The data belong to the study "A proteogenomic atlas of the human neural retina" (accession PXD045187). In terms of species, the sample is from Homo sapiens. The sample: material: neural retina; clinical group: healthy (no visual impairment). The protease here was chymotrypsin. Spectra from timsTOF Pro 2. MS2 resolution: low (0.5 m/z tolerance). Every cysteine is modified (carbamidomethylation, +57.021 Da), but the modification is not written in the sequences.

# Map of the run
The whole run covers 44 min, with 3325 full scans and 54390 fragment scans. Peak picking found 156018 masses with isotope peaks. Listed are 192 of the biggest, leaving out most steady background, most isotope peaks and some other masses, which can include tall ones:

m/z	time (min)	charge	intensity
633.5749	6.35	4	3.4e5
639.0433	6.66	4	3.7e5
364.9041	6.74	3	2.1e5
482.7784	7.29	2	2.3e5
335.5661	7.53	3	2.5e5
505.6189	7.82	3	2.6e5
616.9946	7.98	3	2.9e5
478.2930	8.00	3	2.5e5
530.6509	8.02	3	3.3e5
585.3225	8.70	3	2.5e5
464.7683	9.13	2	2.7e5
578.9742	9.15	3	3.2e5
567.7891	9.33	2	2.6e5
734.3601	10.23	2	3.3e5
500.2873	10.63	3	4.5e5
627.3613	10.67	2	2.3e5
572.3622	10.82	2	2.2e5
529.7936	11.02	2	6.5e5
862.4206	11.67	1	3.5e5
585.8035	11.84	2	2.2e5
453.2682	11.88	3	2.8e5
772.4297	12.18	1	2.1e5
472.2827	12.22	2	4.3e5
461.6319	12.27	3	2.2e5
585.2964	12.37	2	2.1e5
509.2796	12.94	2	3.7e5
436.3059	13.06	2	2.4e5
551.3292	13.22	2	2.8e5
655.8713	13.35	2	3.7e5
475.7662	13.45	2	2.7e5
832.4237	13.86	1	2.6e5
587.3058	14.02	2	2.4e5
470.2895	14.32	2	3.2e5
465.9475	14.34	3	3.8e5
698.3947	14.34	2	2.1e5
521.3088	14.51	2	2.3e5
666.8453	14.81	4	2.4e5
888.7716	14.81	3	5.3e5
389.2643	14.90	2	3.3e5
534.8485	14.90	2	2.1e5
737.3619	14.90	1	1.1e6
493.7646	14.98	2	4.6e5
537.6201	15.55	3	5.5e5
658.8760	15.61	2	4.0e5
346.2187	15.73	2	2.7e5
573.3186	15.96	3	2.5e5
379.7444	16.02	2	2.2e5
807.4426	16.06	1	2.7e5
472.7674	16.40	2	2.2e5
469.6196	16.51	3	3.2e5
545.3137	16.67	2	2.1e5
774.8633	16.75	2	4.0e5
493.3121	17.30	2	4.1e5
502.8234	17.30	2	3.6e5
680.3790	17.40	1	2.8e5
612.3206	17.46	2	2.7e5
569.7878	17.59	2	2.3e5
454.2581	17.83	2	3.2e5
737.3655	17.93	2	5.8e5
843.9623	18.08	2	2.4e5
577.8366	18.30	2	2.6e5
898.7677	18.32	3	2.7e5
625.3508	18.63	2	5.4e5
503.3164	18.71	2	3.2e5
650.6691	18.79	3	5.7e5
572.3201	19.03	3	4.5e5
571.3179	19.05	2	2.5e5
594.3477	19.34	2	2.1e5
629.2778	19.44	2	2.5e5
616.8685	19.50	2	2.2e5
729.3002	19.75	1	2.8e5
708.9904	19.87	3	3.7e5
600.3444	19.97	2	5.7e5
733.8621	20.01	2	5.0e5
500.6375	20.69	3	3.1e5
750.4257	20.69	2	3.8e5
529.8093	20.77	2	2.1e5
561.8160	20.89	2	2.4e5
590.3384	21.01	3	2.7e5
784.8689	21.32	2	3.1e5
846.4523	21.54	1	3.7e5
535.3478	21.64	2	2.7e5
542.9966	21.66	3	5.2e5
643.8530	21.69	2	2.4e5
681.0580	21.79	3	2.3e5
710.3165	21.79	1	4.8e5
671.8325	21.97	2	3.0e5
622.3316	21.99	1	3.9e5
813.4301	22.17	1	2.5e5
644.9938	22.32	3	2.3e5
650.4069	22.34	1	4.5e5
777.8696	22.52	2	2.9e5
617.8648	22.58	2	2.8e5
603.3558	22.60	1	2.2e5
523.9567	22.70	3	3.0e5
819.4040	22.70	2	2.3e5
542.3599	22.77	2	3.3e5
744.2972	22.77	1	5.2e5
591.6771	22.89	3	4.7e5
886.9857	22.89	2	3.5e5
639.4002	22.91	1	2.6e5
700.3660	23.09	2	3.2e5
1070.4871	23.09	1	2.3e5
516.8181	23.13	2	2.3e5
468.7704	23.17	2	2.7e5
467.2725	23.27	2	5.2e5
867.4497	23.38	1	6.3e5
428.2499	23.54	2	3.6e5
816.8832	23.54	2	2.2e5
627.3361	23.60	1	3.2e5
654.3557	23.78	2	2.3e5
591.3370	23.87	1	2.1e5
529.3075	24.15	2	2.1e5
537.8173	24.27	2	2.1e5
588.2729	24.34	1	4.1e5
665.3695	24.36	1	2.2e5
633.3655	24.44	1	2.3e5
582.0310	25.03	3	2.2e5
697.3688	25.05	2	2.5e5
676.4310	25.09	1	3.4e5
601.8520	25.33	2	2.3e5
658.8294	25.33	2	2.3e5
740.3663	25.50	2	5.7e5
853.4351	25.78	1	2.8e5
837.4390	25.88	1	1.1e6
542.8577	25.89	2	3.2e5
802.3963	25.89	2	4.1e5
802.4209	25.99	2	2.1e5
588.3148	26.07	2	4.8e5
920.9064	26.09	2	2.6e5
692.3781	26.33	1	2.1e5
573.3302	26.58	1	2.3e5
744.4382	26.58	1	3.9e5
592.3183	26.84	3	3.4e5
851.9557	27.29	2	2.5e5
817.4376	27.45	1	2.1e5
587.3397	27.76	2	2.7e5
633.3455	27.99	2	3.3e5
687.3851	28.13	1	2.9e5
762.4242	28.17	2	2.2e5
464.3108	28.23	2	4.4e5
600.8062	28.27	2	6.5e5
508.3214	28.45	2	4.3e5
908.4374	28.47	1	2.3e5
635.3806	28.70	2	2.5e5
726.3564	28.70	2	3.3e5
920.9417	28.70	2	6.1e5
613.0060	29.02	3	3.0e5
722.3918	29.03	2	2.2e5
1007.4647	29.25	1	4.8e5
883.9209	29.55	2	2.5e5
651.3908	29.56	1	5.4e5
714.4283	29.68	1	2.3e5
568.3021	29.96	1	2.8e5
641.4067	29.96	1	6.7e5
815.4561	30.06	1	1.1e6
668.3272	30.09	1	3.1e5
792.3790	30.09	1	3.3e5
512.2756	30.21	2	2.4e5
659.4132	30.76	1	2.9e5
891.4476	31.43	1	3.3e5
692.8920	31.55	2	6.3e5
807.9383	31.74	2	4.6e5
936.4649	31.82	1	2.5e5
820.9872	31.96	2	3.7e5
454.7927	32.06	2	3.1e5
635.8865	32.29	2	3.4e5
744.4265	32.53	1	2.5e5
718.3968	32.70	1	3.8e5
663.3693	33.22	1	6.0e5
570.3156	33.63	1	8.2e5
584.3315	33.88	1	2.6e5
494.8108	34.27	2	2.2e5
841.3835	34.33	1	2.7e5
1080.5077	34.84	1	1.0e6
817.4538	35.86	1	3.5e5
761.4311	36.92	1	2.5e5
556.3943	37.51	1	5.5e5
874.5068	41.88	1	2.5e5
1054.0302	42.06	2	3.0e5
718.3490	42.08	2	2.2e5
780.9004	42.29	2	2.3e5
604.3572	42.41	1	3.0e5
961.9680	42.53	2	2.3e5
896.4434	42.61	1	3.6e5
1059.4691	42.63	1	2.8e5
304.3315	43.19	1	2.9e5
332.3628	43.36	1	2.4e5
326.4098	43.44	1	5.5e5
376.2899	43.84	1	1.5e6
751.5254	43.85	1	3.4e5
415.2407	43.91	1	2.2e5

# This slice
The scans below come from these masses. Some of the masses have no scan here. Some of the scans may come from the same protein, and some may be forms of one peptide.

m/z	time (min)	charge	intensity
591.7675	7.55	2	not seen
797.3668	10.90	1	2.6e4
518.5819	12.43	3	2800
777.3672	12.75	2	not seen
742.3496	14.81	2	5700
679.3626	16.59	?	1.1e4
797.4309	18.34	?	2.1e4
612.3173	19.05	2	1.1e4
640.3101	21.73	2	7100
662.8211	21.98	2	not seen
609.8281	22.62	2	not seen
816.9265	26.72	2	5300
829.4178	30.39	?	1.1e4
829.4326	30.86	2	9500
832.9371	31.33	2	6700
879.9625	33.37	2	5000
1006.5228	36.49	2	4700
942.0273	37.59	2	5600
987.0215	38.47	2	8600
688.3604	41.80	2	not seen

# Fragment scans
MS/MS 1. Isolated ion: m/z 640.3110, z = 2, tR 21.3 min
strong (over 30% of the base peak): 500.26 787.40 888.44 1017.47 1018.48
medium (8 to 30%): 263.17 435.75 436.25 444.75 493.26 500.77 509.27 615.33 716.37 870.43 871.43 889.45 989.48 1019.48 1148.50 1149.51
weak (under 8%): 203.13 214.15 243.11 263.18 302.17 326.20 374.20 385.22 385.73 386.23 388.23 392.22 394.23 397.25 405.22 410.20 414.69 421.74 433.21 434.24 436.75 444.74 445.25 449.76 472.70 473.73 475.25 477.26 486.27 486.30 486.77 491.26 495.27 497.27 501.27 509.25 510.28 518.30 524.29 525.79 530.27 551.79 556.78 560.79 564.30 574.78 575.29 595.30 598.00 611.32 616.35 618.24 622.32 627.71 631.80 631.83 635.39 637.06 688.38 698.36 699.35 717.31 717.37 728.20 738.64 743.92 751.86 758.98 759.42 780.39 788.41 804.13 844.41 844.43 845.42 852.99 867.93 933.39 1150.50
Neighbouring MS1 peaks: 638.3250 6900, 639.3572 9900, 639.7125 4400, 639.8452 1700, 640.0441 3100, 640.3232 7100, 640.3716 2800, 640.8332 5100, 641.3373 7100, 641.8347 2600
Interpretation: VRTEETATEML
Estimated probability: 0.99
From: A-kinase anchor protein 12 (AKAP12, Q02952)
Fragment annotation: y2 at 263.17, y3-18 at 374.20, y3 at 392.22, b8-18(2+) at 435.75, b8(2+) at 444.75, y4-18 at 475.25, b4 at 486.27, y4 at 493.26, b9-18(2+) at 500.26, b9(2+) at 509.27, y5 at 564.30, b5 at 615.33, b5+i at 616.35, b6-18 at 698.36, b6 at 716.37, b6+i at 717.31, b7 at 787.40, b7+i at 788.41, b8-18 at 870.43, b8 at 888.44, b8+i at 889.45, a9 at 989.48, b9 at 1017.47, b9+i at 1018.48, b10 at 1148.50, b10+i at 1149.51

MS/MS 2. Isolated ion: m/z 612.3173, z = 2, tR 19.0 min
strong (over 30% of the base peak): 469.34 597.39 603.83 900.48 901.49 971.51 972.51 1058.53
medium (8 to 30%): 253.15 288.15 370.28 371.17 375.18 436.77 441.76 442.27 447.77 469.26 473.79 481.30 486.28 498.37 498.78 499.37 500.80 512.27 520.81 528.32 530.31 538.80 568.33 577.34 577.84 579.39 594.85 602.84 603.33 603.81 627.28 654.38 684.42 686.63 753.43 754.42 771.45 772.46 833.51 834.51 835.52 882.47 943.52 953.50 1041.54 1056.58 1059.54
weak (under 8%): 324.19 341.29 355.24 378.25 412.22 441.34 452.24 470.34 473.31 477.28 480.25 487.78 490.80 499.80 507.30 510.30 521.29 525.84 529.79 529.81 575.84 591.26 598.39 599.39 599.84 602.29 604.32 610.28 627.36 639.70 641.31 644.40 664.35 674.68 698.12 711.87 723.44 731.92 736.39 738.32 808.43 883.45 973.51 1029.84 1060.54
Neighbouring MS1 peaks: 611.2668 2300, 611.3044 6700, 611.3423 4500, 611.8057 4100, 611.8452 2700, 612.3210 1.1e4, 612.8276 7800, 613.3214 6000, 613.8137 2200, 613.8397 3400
Interpretation: KIQVQSSEASF
Estimated probability: 0.99
From: A-kinase anchor protein 12 (AKAP12, Q02952)
Fragment annotation: y2 at 253.15, y3 at 324.19, b3 at 370.28, a4 at 441.34, b4-17 at 452.24, b4 at 469.34, b4+i at 470.34, b5-18 at 579.39, b5 at 597.39, b5+i at 598.39, p-18(2+) at 603.33, y6 at 627.28, b6 at 684.42, y7-17 at 738.32, b7-18 at 753.43, b7 at 771.45, b7+i at 772.46, b8-18 at 882.47, b8 at 900.48, b8+i at 901.49, a9 at 943.52, b9-18 at 953.50, b9 at 971.51, b9+i at 972.51, b10-17 at 1041.54, b10 at 1058.53, b10+i at 1059.54

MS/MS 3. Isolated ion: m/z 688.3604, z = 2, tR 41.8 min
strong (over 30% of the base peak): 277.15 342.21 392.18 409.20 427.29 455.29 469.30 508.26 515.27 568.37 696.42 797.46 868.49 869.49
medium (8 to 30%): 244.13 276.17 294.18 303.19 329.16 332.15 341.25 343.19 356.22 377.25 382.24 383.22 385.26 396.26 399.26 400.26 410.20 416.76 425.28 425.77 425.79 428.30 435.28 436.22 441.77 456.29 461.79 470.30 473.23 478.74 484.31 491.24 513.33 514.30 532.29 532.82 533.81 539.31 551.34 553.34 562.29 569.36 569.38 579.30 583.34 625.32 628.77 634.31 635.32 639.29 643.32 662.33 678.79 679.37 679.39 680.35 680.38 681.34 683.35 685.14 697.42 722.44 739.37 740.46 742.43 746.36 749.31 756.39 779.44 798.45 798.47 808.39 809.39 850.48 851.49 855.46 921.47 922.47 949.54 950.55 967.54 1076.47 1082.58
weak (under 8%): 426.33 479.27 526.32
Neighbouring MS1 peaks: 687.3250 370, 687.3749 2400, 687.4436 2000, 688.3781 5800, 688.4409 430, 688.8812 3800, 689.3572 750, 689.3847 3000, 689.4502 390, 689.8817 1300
Interpretation: VQNIIQTAVDQF
Estimated probability: 0.99
From: A-kinase anchor protein 12 (AKAP12, Q02952)
Fragment annotation: y2-18 at 276.17, y2-17 at 277.15, y2 at 294.18, b3 at 342.21, y3-17 at 392.18, y3 at 409.20, a4 at 427.29, b4 at 455.29, b4+i at 456.29, y4-17 at 491.24, y4 at 508.26, b5-17 at 551.34, y5-17 at 562.29, b5 at 568.37, b5+i at 569.36, y5 at 579.30, y6-18 at 662.33, y6 at 680.35, b6 at 696.42, b6+i at 697.42, b7-18 at 779.44, b7 at 797.46, b7+i at 798.45, y7 at 808.39, b8-18 at 850.48, b8 at 868.49, b8+i at 869.49, y8 at 921.47, y8+i at 922.47, b9-18 at 949.54, b9 at 967.54, b10 at 1082.58

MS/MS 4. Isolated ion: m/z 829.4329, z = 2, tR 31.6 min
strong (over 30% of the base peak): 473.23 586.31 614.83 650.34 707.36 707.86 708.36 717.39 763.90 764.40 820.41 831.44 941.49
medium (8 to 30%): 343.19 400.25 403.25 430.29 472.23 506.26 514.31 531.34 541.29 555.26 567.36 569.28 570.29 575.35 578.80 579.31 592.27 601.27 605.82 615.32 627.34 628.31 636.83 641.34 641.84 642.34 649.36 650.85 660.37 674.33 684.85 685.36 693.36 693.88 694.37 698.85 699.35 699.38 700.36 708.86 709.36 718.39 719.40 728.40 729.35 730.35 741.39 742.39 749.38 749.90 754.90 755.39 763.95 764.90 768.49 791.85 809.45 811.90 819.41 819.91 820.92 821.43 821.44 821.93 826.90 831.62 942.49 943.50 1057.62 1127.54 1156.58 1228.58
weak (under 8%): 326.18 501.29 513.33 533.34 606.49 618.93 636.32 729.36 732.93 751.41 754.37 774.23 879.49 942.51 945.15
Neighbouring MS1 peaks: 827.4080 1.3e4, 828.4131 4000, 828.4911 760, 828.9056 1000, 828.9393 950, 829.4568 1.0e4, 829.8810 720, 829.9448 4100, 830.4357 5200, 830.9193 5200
Interpretation: AAAEEEKVLGETANIL
Estimated probability: 0.99
From: A-kinase anchor protein 12 (AKAP12, Q02952)
Fragment annotation: b4-17 at 326.18, b4 at 343.19, y4 at 430.29, b5 at 472.23, y5-18 at 513.33, y5-17 at 514.31, y5 at 531.34, b6 at 601.27, b12(2+) at 614.83, b13(2+) at 650.34, y6 at 660.37, b14(2+) at 707.36, y7 at 717.39, y7+i at 718.39, b7 at 729.35, b15(2+) at 763.90, p-18(2+) at 820.41, b9 at 941.49, b9+i at 942.49, y10 at 1057.62, b11 at 1127.54, b12 at 1228.58

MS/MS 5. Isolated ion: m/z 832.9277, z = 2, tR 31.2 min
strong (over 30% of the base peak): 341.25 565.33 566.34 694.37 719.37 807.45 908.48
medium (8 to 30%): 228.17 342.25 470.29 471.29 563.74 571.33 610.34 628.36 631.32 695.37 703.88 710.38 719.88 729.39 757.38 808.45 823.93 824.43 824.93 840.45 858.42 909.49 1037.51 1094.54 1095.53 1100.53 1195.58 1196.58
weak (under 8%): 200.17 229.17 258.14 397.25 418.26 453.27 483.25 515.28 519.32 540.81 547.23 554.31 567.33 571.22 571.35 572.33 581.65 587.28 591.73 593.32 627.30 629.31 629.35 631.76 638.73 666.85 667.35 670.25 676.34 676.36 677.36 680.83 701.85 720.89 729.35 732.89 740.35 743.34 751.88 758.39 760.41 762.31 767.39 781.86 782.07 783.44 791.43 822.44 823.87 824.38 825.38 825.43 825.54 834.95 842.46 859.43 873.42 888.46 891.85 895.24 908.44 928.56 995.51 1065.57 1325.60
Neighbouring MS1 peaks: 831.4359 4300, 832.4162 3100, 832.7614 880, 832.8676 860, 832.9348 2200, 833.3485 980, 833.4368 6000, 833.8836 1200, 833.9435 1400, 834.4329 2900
Interpretation: NILETGETLEPAGAHL
Estimated probability: 0.99
From: A-kinase anchor protein 12 (AKAP12, Q02952)
Fragment annotation: a2 at 200.17, b2 at 228.17, b3 at 341.25, y4 at 397.25, b4-17 at 453.27, b4 at 470.29, y10(2+) at 519.32, b5-17 at 554.31, y6 at 565.33, y6+i at 566.34, b5 at 571.33, b6-18 at 610.34, b6 at 628.36, b6+i at 629.31, y7-18 at 676.36, y7 at 694.37, y7+i at 695.37, y14-18(2+) at 710.38, y14(2+) at 719.37, a7 at 729.39, b7-17 at 740.35, b7 at 757.38, b7+i at 758.39, y8 at 807.45, y8+i at 808.45, p-18(2+) at 823.93, b8-18 at 840.45, b8 at 858.42, b8+i at 859.43, y9 at 908.48, y9+i at 909.49, y10 at 1037.51, y11 at 1094.54, y11+i at 1095.53, b10 at 1100.53, y12 at 1195.58, y12+i at 1196.58, b13 at 1325.60

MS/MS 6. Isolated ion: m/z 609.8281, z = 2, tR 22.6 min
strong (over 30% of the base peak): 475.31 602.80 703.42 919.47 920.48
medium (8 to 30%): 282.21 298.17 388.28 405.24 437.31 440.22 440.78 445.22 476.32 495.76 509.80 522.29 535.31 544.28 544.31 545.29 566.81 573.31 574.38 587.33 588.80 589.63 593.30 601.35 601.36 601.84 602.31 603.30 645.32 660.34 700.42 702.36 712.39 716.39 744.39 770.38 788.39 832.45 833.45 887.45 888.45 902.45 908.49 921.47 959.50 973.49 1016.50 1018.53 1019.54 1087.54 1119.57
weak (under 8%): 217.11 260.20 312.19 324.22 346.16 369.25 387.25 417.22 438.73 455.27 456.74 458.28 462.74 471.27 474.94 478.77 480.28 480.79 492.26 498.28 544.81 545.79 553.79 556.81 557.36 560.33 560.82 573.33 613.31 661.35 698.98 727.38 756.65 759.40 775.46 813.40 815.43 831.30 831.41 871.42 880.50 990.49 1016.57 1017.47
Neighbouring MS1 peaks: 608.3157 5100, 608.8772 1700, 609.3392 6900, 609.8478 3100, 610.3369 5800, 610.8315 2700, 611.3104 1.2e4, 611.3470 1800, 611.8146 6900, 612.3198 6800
Interpretation: VTVSEEVSKQL
Estimated probability: 0.99
From: A-kinase anchor protein 12 (AKAP12, Q02952)
Fragment annotation: y2 at 260.20, b3-18 at 282.21, b4-18 at 369.25, b4 at 387.25, y3 at 388.28, y4-17 at 458.28, y4 at 475.31, y4+i at 476.32, b5-18 at 498.28, y9(2+) at 509.80, y5-17 at 557.36, y10(2+) at 560.33, y5 at 574.38, b6 at 645.32, y6 at 703.42, a7 at 716.39, b7 at 744.39, b8-18 at 813.40, y7-17 at 815.43, b8 at 831.41, y7 at 832.45, y8-17 at 902.45, y8 at 919.47, y8+i at 920.48, b9 at 959.50, y9 at 1018.53, y9+i at 1019.54, b10 at 1087.54, y10 at 1119.57

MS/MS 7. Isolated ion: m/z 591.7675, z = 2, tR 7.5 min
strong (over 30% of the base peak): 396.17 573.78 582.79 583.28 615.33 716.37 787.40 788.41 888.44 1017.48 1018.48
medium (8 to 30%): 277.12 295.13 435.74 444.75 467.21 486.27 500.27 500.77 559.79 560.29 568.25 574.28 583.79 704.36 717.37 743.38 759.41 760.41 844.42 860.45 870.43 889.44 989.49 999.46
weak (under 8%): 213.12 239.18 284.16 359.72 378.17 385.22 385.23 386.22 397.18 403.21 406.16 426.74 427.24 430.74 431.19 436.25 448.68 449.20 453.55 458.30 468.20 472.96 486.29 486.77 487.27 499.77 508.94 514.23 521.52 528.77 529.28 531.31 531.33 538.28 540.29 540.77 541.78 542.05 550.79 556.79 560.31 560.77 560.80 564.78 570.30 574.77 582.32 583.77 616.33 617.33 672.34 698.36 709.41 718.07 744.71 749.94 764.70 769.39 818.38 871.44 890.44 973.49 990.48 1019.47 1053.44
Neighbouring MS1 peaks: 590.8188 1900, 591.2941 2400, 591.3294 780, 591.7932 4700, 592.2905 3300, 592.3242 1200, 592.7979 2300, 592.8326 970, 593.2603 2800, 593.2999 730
Relative to scan 1, this peptide measures about 97.09 Da lighter. Shared peaks include scan 1's b4, b5, b6, b7, b8, b8(2+) and b9. Moved by the same mass: that scan's y3 to 295.13 (y2 here), y4 to 396.17 (y3 here), y5 to 467.21 (y4 here).
Interpretation: VRTEETATEM[Oxidation]
Estimated probability: 0.99
From: A-kinase anchor protein 12 (AKAP12, Q02952)
Fragment annotation: b2-17 at 239.18, y2-18 at 277.12, y2 at 295.13, y3-18 at 378.17, y3 at 396.17, y3+i at 397.18, b8(2+) at 444.75, y4-18 at 449.20, a4 at 458.30, y4 at 467.21, b4 at 486.27, y5 at 568.25, p-18(2+) at 582.79, b5 at 615.33, b5+i at 616.33, b6-18 at 698.36, b6 at 716.37, b6+i at 717.37, a7 at 759.41, b7-18 at 769.39, b7 at 787.40, b7+i at 788.41, a8 at 860.45, b8-18 at 870.43, b8 at 888.44, b8+i at 889.44, a9 at 989.49, b9-18 at 999.46, b9 at 1017.48, b9+i at 1018.48

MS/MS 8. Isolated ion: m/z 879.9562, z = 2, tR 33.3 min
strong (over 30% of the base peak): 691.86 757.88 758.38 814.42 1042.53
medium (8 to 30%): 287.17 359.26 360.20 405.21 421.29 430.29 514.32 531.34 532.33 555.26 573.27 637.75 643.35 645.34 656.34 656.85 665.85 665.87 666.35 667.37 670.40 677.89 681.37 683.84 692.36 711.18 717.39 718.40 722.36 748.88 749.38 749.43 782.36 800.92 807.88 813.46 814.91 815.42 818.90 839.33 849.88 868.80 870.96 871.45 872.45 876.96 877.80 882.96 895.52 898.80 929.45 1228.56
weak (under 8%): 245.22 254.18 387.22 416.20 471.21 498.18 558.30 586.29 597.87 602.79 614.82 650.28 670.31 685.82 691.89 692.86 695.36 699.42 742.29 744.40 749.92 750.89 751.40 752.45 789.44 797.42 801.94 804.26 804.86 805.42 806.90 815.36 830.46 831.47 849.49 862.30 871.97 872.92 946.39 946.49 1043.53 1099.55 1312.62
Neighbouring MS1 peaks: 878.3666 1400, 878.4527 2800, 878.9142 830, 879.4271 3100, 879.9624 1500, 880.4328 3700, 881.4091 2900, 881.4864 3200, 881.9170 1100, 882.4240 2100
Relative to scan 4, the neutral mass is about 101.05 Da heavier. Shared peaks include that scan's y4, y5 and y7. Shifted by that mass, divided by the ion's charge: scan 4's b5 to 573.27 (b6 here), b9 to 1042.53 (b10 here), b11 to 1228.56 (b12 here), b14(2+) to 757.88 (b15(2+) here), b15(2+) to 814.42 (b16(2+) here).
Interpretation: TAAAEEEKVLGETANIL
Estimated probability: 0.99
From: A-kinase anchor protein 12 (AKAP12, Q02952)
Fragment annotation: y2 at 245.22, a4 at 287.17, y3 at 359.26, a5 at 416.20, y4 at 430.29, y5-17 at 514.32, y5 at 531.34, b6-18 at 555.26, b6 at 573.27, y6-17 at 643.35, b14-18(2+) at 691.86, y7-18 at 699.42, y7 at 717.39, b15(2+) at 757.88, y14(2+) at 758.38, y8-17 or b8-17 at 813.46, b16(2+) at 814.42, p-18(2+) at 870.96, b9 or y9 at 929.45, b10 at 1042.53, b10+i at 1043.53, b11 at 1099.55, b12 at 1228.56, b13-17 at 1312.62

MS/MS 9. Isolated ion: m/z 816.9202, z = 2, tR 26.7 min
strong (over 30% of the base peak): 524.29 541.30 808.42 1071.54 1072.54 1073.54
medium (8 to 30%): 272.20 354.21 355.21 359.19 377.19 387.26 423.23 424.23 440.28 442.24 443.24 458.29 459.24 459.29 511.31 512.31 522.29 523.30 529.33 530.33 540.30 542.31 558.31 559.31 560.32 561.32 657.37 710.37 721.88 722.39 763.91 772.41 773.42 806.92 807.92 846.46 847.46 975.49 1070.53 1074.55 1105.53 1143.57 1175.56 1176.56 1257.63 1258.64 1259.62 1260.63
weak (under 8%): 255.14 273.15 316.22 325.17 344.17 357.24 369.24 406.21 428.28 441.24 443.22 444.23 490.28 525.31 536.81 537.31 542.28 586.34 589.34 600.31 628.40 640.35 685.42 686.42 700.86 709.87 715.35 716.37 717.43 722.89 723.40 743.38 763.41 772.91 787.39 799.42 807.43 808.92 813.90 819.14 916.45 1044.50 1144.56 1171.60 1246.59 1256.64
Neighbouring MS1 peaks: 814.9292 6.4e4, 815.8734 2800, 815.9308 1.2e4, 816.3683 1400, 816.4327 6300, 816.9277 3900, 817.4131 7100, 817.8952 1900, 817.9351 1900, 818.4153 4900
Interpretation: TLTAAAEEEKVLGETA
Estimated probability: 0.99
From: A-kinase anchor protein 12 (AKAP12, Q02952)
Fragment annotation: b3 at 316.22, a4 or y4-18 at 359.19, b4-18 at 369.24, y4 at 377.19, b4 at 387.26, b5-18 at 440.28, b5 at 458.29, y5 at 490.28, b6-18 at 511.31, b6 at 529.33, y6 at 589.34, b7-18 at 640.35, y14(2+) at 709.87, b8 at 787.39, p-18(2+) at 807.92, y8 at 846.46, y8+i at 847.46, b9 at 916.45, y9 at 975.49, b10 at 1044.50, b11 at 1143.57, b11+i at 1144.56, y11 at 1175.56, y11+i at 1176.56, y12 at 1246.59, b12 at 1256.64

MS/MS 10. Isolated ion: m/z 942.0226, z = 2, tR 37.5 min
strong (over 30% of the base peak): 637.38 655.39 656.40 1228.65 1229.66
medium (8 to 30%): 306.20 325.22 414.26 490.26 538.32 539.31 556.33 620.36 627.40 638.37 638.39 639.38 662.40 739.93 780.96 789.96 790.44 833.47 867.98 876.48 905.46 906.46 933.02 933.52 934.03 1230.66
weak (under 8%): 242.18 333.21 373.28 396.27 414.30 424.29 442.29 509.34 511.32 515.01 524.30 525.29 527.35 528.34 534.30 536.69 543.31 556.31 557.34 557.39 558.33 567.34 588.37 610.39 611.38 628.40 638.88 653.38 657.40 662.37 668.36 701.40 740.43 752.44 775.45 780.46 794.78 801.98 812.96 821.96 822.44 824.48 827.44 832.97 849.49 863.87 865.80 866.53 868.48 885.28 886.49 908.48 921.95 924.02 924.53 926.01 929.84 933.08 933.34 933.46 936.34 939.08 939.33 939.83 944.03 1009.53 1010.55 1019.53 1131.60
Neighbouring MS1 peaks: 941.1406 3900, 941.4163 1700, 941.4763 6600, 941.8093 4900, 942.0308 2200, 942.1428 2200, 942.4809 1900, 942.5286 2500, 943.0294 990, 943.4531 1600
Interpretation: LQTVNVPIIDGAKEVSSL
Estimated probability: 0.99
From: A-kinase anchor protein 12 (AKAP12, Q02952)
Fragment annotation: b2 at 242.18, y3 at 306.20, b3-18 at 325.22, a4 at 414.26, b4-18 at 424.29, b4 at 442.29, y5 at 534.30, b5-18 at 538.32, b5-17 at 539.31, b5 at 556.33, b5+i at 557.34, a6 at 627.40, b6-18 at 637.38, b6 at 655.39, b6+i at 656.40, y6 at 662.40, b14(2+) at 739.93, b7 at 752.44, y8 at 790.44, b17(2+) or y17-18(2+) at 876.48, y9 at 905.46, p-18(2+) at 933.02, y11 at 1131.60, y12 at 1228.65, y12+i at 1229.66

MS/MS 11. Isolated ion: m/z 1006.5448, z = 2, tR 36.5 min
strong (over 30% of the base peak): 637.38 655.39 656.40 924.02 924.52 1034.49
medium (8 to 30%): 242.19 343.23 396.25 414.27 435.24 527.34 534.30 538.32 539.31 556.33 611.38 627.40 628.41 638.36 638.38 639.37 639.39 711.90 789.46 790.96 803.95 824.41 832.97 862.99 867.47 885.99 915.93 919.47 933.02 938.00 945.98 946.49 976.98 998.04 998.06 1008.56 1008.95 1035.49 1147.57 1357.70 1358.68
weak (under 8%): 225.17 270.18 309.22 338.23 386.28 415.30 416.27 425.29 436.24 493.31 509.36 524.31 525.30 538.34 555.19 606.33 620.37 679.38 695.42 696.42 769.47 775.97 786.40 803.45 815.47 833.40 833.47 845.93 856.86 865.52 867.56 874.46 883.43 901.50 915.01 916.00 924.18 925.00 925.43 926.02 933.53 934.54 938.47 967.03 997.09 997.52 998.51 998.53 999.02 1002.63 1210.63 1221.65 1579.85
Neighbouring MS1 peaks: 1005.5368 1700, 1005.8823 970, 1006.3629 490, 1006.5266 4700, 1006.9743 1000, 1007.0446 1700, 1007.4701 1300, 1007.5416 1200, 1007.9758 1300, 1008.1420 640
Relative to scan 10, the neutral mass is about 129.04 Da heavier. Recurring here: that scan's b2, b5 and b6. Moved by the same mass: that scan's y3 to 435.24 (y4 here), y8 to 919.47 (y9 here), y9 to 1034.49 (y10 here), y12 to 1357.70 (y13 here).
Interpretation: LQTVNVPIIDGAKEVSSLE
Estimated probability: 0.99
From: A-kinase anchor protein 12 (AKAP12, Q02952)
Fragment annotation: b2-17 at 225.17, b2 at 242.19, b3 at 343.23, a4 at 414.27, b4-17 at 425.29, y4 at 435.24, y4+i at 436.24, y5 at 534.30, b5-18 at 538.32, b5 at 556.33, a6 at 627.40, b6-18 at 637.38, b6 at 655.39, b6+i at 656.40, y13(2+) at 679.38, b15(2+) at 789.46, b16(2+) at 832.97, b8 at 865.52, y17(2+) at 885.99, y9-18 at 901.50, y9 at 919.47, b18-18(2+) at 924.02, b18(2+) at 933.02, p-18(2+) at 997.52, y10 at 1034.49, y10+i at 1035.49, y11 at 1147.57, b12 at 1221.65, y13 at 1357.70, y13+i at 1358.68

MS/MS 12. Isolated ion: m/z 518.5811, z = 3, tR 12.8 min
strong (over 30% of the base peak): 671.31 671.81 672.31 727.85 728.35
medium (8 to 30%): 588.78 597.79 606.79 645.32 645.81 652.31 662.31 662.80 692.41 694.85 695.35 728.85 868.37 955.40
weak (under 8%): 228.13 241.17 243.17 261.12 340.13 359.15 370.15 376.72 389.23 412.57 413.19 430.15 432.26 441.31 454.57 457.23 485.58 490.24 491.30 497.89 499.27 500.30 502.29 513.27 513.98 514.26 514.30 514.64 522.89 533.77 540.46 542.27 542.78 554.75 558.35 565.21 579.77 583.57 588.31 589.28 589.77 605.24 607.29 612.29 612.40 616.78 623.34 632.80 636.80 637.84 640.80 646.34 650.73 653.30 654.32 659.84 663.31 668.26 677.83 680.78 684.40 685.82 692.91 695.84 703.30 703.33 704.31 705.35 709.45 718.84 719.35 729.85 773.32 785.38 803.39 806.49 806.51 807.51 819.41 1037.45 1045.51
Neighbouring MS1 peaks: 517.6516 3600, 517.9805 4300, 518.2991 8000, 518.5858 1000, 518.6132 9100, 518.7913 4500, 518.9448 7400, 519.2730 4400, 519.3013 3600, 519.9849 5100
Interpretation: VLEEKSSEKNEDF
Estimated probability: 0.99
From: A-kinase anchor protein 12 (AKAP12, Q02952)
Fragment annotation: y10-18(2+) at 597.79, y10(2+) at 606.79, y5 at 652.31, y11-18(2+) at 662.31, y11(2+) at 671.31, b12(2+) at 694.85, y12(2+) at 727.85, b7 at 773.32, y7 at 868.37, y8 at 955.40

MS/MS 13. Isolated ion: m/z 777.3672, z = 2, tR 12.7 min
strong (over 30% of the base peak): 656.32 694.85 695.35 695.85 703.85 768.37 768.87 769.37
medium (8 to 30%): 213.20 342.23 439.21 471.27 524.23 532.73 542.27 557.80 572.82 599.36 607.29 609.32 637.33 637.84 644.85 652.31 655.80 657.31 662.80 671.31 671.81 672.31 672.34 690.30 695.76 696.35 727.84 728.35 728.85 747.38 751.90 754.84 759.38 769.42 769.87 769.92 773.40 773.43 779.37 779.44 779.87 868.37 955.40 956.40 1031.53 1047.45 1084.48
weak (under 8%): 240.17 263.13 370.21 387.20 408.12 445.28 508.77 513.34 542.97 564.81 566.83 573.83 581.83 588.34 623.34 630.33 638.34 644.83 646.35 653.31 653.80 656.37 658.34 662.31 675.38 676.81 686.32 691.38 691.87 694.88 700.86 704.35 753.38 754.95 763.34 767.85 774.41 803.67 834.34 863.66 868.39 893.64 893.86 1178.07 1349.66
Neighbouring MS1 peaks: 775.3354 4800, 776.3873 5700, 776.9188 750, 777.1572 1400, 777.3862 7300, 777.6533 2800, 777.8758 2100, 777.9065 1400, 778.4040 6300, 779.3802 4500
The same neutral mass as scan 12, in a different charge state and at about the same time. The peaks in common include scan 12's b7, b12(2+), y5, y7, y8, y11(2+) and y12(2+).
Interpretation: VLEEKSSEKNEDF
Estimated probability: 0.99
From: A-kinase anchor protein 12 (AKAP12, Q02952)
Fragment annotation: b2 at 213.20, y2-18 at 263.13, b3 at 342.23, b4 at 471.27, y4 at 524.23, y9(2+) at 542.27, b5 at 599.36, y5 at 652.31, y5+i at 653.31, y11(2+) at 671.31, b6 at 686.32, b12(2+) at 694.85, y12(2+) at 727.84, y6-18 at 763.34, p-18(2+) at 768.37, b7 at 773.43, y7 at 868.37, y8 at 955.40, y8+i at 956.40

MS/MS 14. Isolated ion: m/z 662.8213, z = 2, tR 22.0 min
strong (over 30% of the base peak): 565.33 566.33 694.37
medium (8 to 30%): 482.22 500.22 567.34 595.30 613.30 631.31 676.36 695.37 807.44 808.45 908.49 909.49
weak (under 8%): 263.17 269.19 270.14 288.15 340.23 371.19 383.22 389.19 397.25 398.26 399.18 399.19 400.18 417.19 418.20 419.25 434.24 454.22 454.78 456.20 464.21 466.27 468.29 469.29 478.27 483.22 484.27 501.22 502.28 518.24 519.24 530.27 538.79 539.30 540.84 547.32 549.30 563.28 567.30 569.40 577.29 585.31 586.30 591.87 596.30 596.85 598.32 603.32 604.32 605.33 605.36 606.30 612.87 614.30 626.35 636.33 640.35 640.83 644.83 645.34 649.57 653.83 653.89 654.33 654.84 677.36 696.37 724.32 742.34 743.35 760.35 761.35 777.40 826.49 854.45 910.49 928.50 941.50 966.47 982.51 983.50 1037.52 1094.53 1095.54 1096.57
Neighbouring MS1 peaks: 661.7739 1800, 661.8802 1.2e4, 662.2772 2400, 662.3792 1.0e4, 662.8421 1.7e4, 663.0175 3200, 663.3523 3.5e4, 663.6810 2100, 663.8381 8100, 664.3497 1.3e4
Relative to scan 5, this peptide measures about 340.21 Da lighter. Shared peaks include scan 5's y4, y6, y7, y8, y9, y10 and y11. Shifted by that mass: that scan's b6 to 288.15 (b3 here), b7 to 417.19 (b4 here), b8 to 518.24 (b5 here), b10 to 760.35 (b7 here).
Interpretation: ETGETLEPAGAHL
Estimated probability: 0.99
From: A-kinase anchor protein 12 (AKAP12, Q02952)
Fragment annotation: y2 at 269.19, b3 at 288.15, y3 at 340.23, a4 at 389.19, y4 at 397.25, b4-18 at 399.19, b4 at 417.19, y5 at 468.29, b5-18 at 500.22, b5-18+i at 501.22, b5 at 518.24, y6 at 565.33, y6+i at 566.33, b6-18 at 613.30, b6 at 631.31, y7-18 at 676.36, y7-18+i at 677.36, y7 at 694.37, y7+i at 695.37, b7-18 at 742.34, b7-18+i at 743.35, b7 at 760.35, b7+i at 761.35, y8 at 807.44, y9 at 908.49, y9+i at 909.49, b9 at 928.50, y10 at 1037.52, y11 at 1094.53

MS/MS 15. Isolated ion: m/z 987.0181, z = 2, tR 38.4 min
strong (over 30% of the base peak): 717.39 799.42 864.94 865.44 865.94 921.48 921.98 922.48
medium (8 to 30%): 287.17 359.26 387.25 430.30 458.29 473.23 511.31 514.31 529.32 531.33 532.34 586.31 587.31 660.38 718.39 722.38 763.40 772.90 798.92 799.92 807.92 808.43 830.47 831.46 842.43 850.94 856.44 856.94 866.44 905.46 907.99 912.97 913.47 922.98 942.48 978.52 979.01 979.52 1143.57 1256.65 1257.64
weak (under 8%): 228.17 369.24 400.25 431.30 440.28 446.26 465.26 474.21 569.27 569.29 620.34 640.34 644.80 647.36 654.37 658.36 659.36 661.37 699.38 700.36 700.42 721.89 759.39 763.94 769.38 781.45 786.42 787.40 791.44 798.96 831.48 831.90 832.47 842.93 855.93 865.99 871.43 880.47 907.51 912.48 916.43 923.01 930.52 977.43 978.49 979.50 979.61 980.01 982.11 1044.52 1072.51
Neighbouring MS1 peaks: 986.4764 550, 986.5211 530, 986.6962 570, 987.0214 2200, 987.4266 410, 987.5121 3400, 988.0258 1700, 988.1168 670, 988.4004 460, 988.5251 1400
Compared with scan 8, this peptide measures about 214.12 Da heavier. The peaks in common include that scan's y3, y4, y5 and y7. Shifted by that mass, divided by the ion's charge: that scan's b6 to 787.40 (b8 here), b10 to 1256.65 (b12 here), b15(2+) to 864.94 (b17(2+) here), b16(2+) to 921.48 (b18(2+) here).
Interpretation: TLTAAAEEEKVLGETANIL
Estimated probability: 0.99
From: A-kinase anchor protein 12 (AKAP12, Q02952)
Fragment annotation: y3 at 359.26, b4-18 at 369.24, b4 at 387.25, y4 at 430.30, b5-18 at 440.28, b5 at 458.29, b6-18 at 511.31, y5-17 at 514.31, b6 at 529.32, y5 at 531.33, y5+i at 532.34, b7-18 at 640.34, b7 at 658.36, y6 at 660.38, y6+i at 661.37, y7-18 at 699.38, y7 at 717.39, y7+i at 718.39, a8 at 759.39, b8-18 at 769.38, b8 at 787.40, b16(2+) at 807.92, y8 at 830.47, b17(2+) at 864.94, y9-17 at 912.48, b9 at 916.43, b18(2+) at 921.48, b10 at 1044.52, b11 at 1143.57, b12 at 1256.65, b12+i at 1257.64

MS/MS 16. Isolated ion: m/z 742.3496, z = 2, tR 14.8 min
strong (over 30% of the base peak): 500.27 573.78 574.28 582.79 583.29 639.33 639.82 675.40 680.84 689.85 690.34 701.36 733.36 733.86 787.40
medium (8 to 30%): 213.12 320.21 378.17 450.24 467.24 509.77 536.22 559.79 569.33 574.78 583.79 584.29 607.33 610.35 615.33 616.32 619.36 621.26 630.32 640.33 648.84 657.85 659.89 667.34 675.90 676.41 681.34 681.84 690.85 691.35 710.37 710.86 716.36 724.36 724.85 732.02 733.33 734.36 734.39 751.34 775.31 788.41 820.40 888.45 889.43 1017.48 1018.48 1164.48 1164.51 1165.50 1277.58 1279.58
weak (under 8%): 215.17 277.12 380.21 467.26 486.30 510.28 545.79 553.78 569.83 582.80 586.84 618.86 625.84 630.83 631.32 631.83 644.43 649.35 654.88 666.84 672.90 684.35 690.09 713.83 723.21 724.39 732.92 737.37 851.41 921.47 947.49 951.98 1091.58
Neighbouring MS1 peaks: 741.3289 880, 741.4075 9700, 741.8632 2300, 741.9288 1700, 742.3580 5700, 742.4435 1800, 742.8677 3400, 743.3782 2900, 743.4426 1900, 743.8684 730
Compared with scan 7, the neutral mass is about 301.16 Da heavier. Shared peaks include scan 7's b4, b5, b6, b7, b8 and b9.
Interpretation: VRTEETATEM[Oxidation]LTS
Estimated probability: 0.99
From: A-kinase anchor protein 12 (AKAP12, Q02952)
Fragment annotation: y3 at 320.21, y4 at 467.24, b4 at 486.30, b10(2+) at 582.79, b5 at 615.33, b11(2+) at 639.33, b12(2+) at 689.85, b6 at 716.36, p-18(2+) at 733.36, b7 at 787.40, b7+i at 788.41, y8-18 at 851.41, b8 at 888.45, b8+i at 889.43, b9 at 1017.48, b10 at 1164.51, b11 at 1277.58

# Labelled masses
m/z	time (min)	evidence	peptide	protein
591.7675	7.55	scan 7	VRTEETATEM[Oxidation]	AKAP12
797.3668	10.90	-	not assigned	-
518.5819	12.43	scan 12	VLEEKSSEKNEDF	AKAP12
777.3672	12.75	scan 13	VLEEKSSEKNEDF	AKAP12
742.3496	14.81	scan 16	VRTEETATEM[Oxidation]LTS	AKAP12
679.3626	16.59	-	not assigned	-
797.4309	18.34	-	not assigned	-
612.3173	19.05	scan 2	KIQVQSSEASF	AKAP12
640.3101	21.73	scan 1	VRTEETATEML	AKAP12
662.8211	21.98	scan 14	ETGETLEPAGAHL	AKAP12
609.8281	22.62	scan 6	VTVSEEVSKQL	AKAP12
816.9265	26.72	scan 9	TLTAAAEEEKVLGETA	AKAP12
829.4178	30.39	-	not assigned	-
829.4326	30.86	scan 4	AAAEEEKVLGETANIL	AKAP12
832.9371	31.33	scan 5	NILETGETLEPAGAHL	AKAP12
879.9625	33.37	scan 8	TAAAEEEKVLGETANIL	AKAP12
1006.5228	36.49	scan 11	LQTVNVPIIDGAKEVSSLE	AKAP12
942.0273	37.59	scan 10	LQTVNVPIIDGAKEVSSL	AKAP12
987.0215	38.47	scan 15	TLTAAAEEEKVLGETANIL	AKAP12
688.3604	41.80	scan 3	VQNIIQTAVDQF	AKAP12

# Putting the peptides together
- Scans 1, 2, 3, 4, 5, 6, 7, 8, 9, 10, 11, 12, 13, 14, 15 and 16: 15 peptides of A-kinase anchor protein 12 (AKAP12, Q02952). These scans cover residues 1364-1393, 1409-1464 and 1550-1574 of its 1782 residues.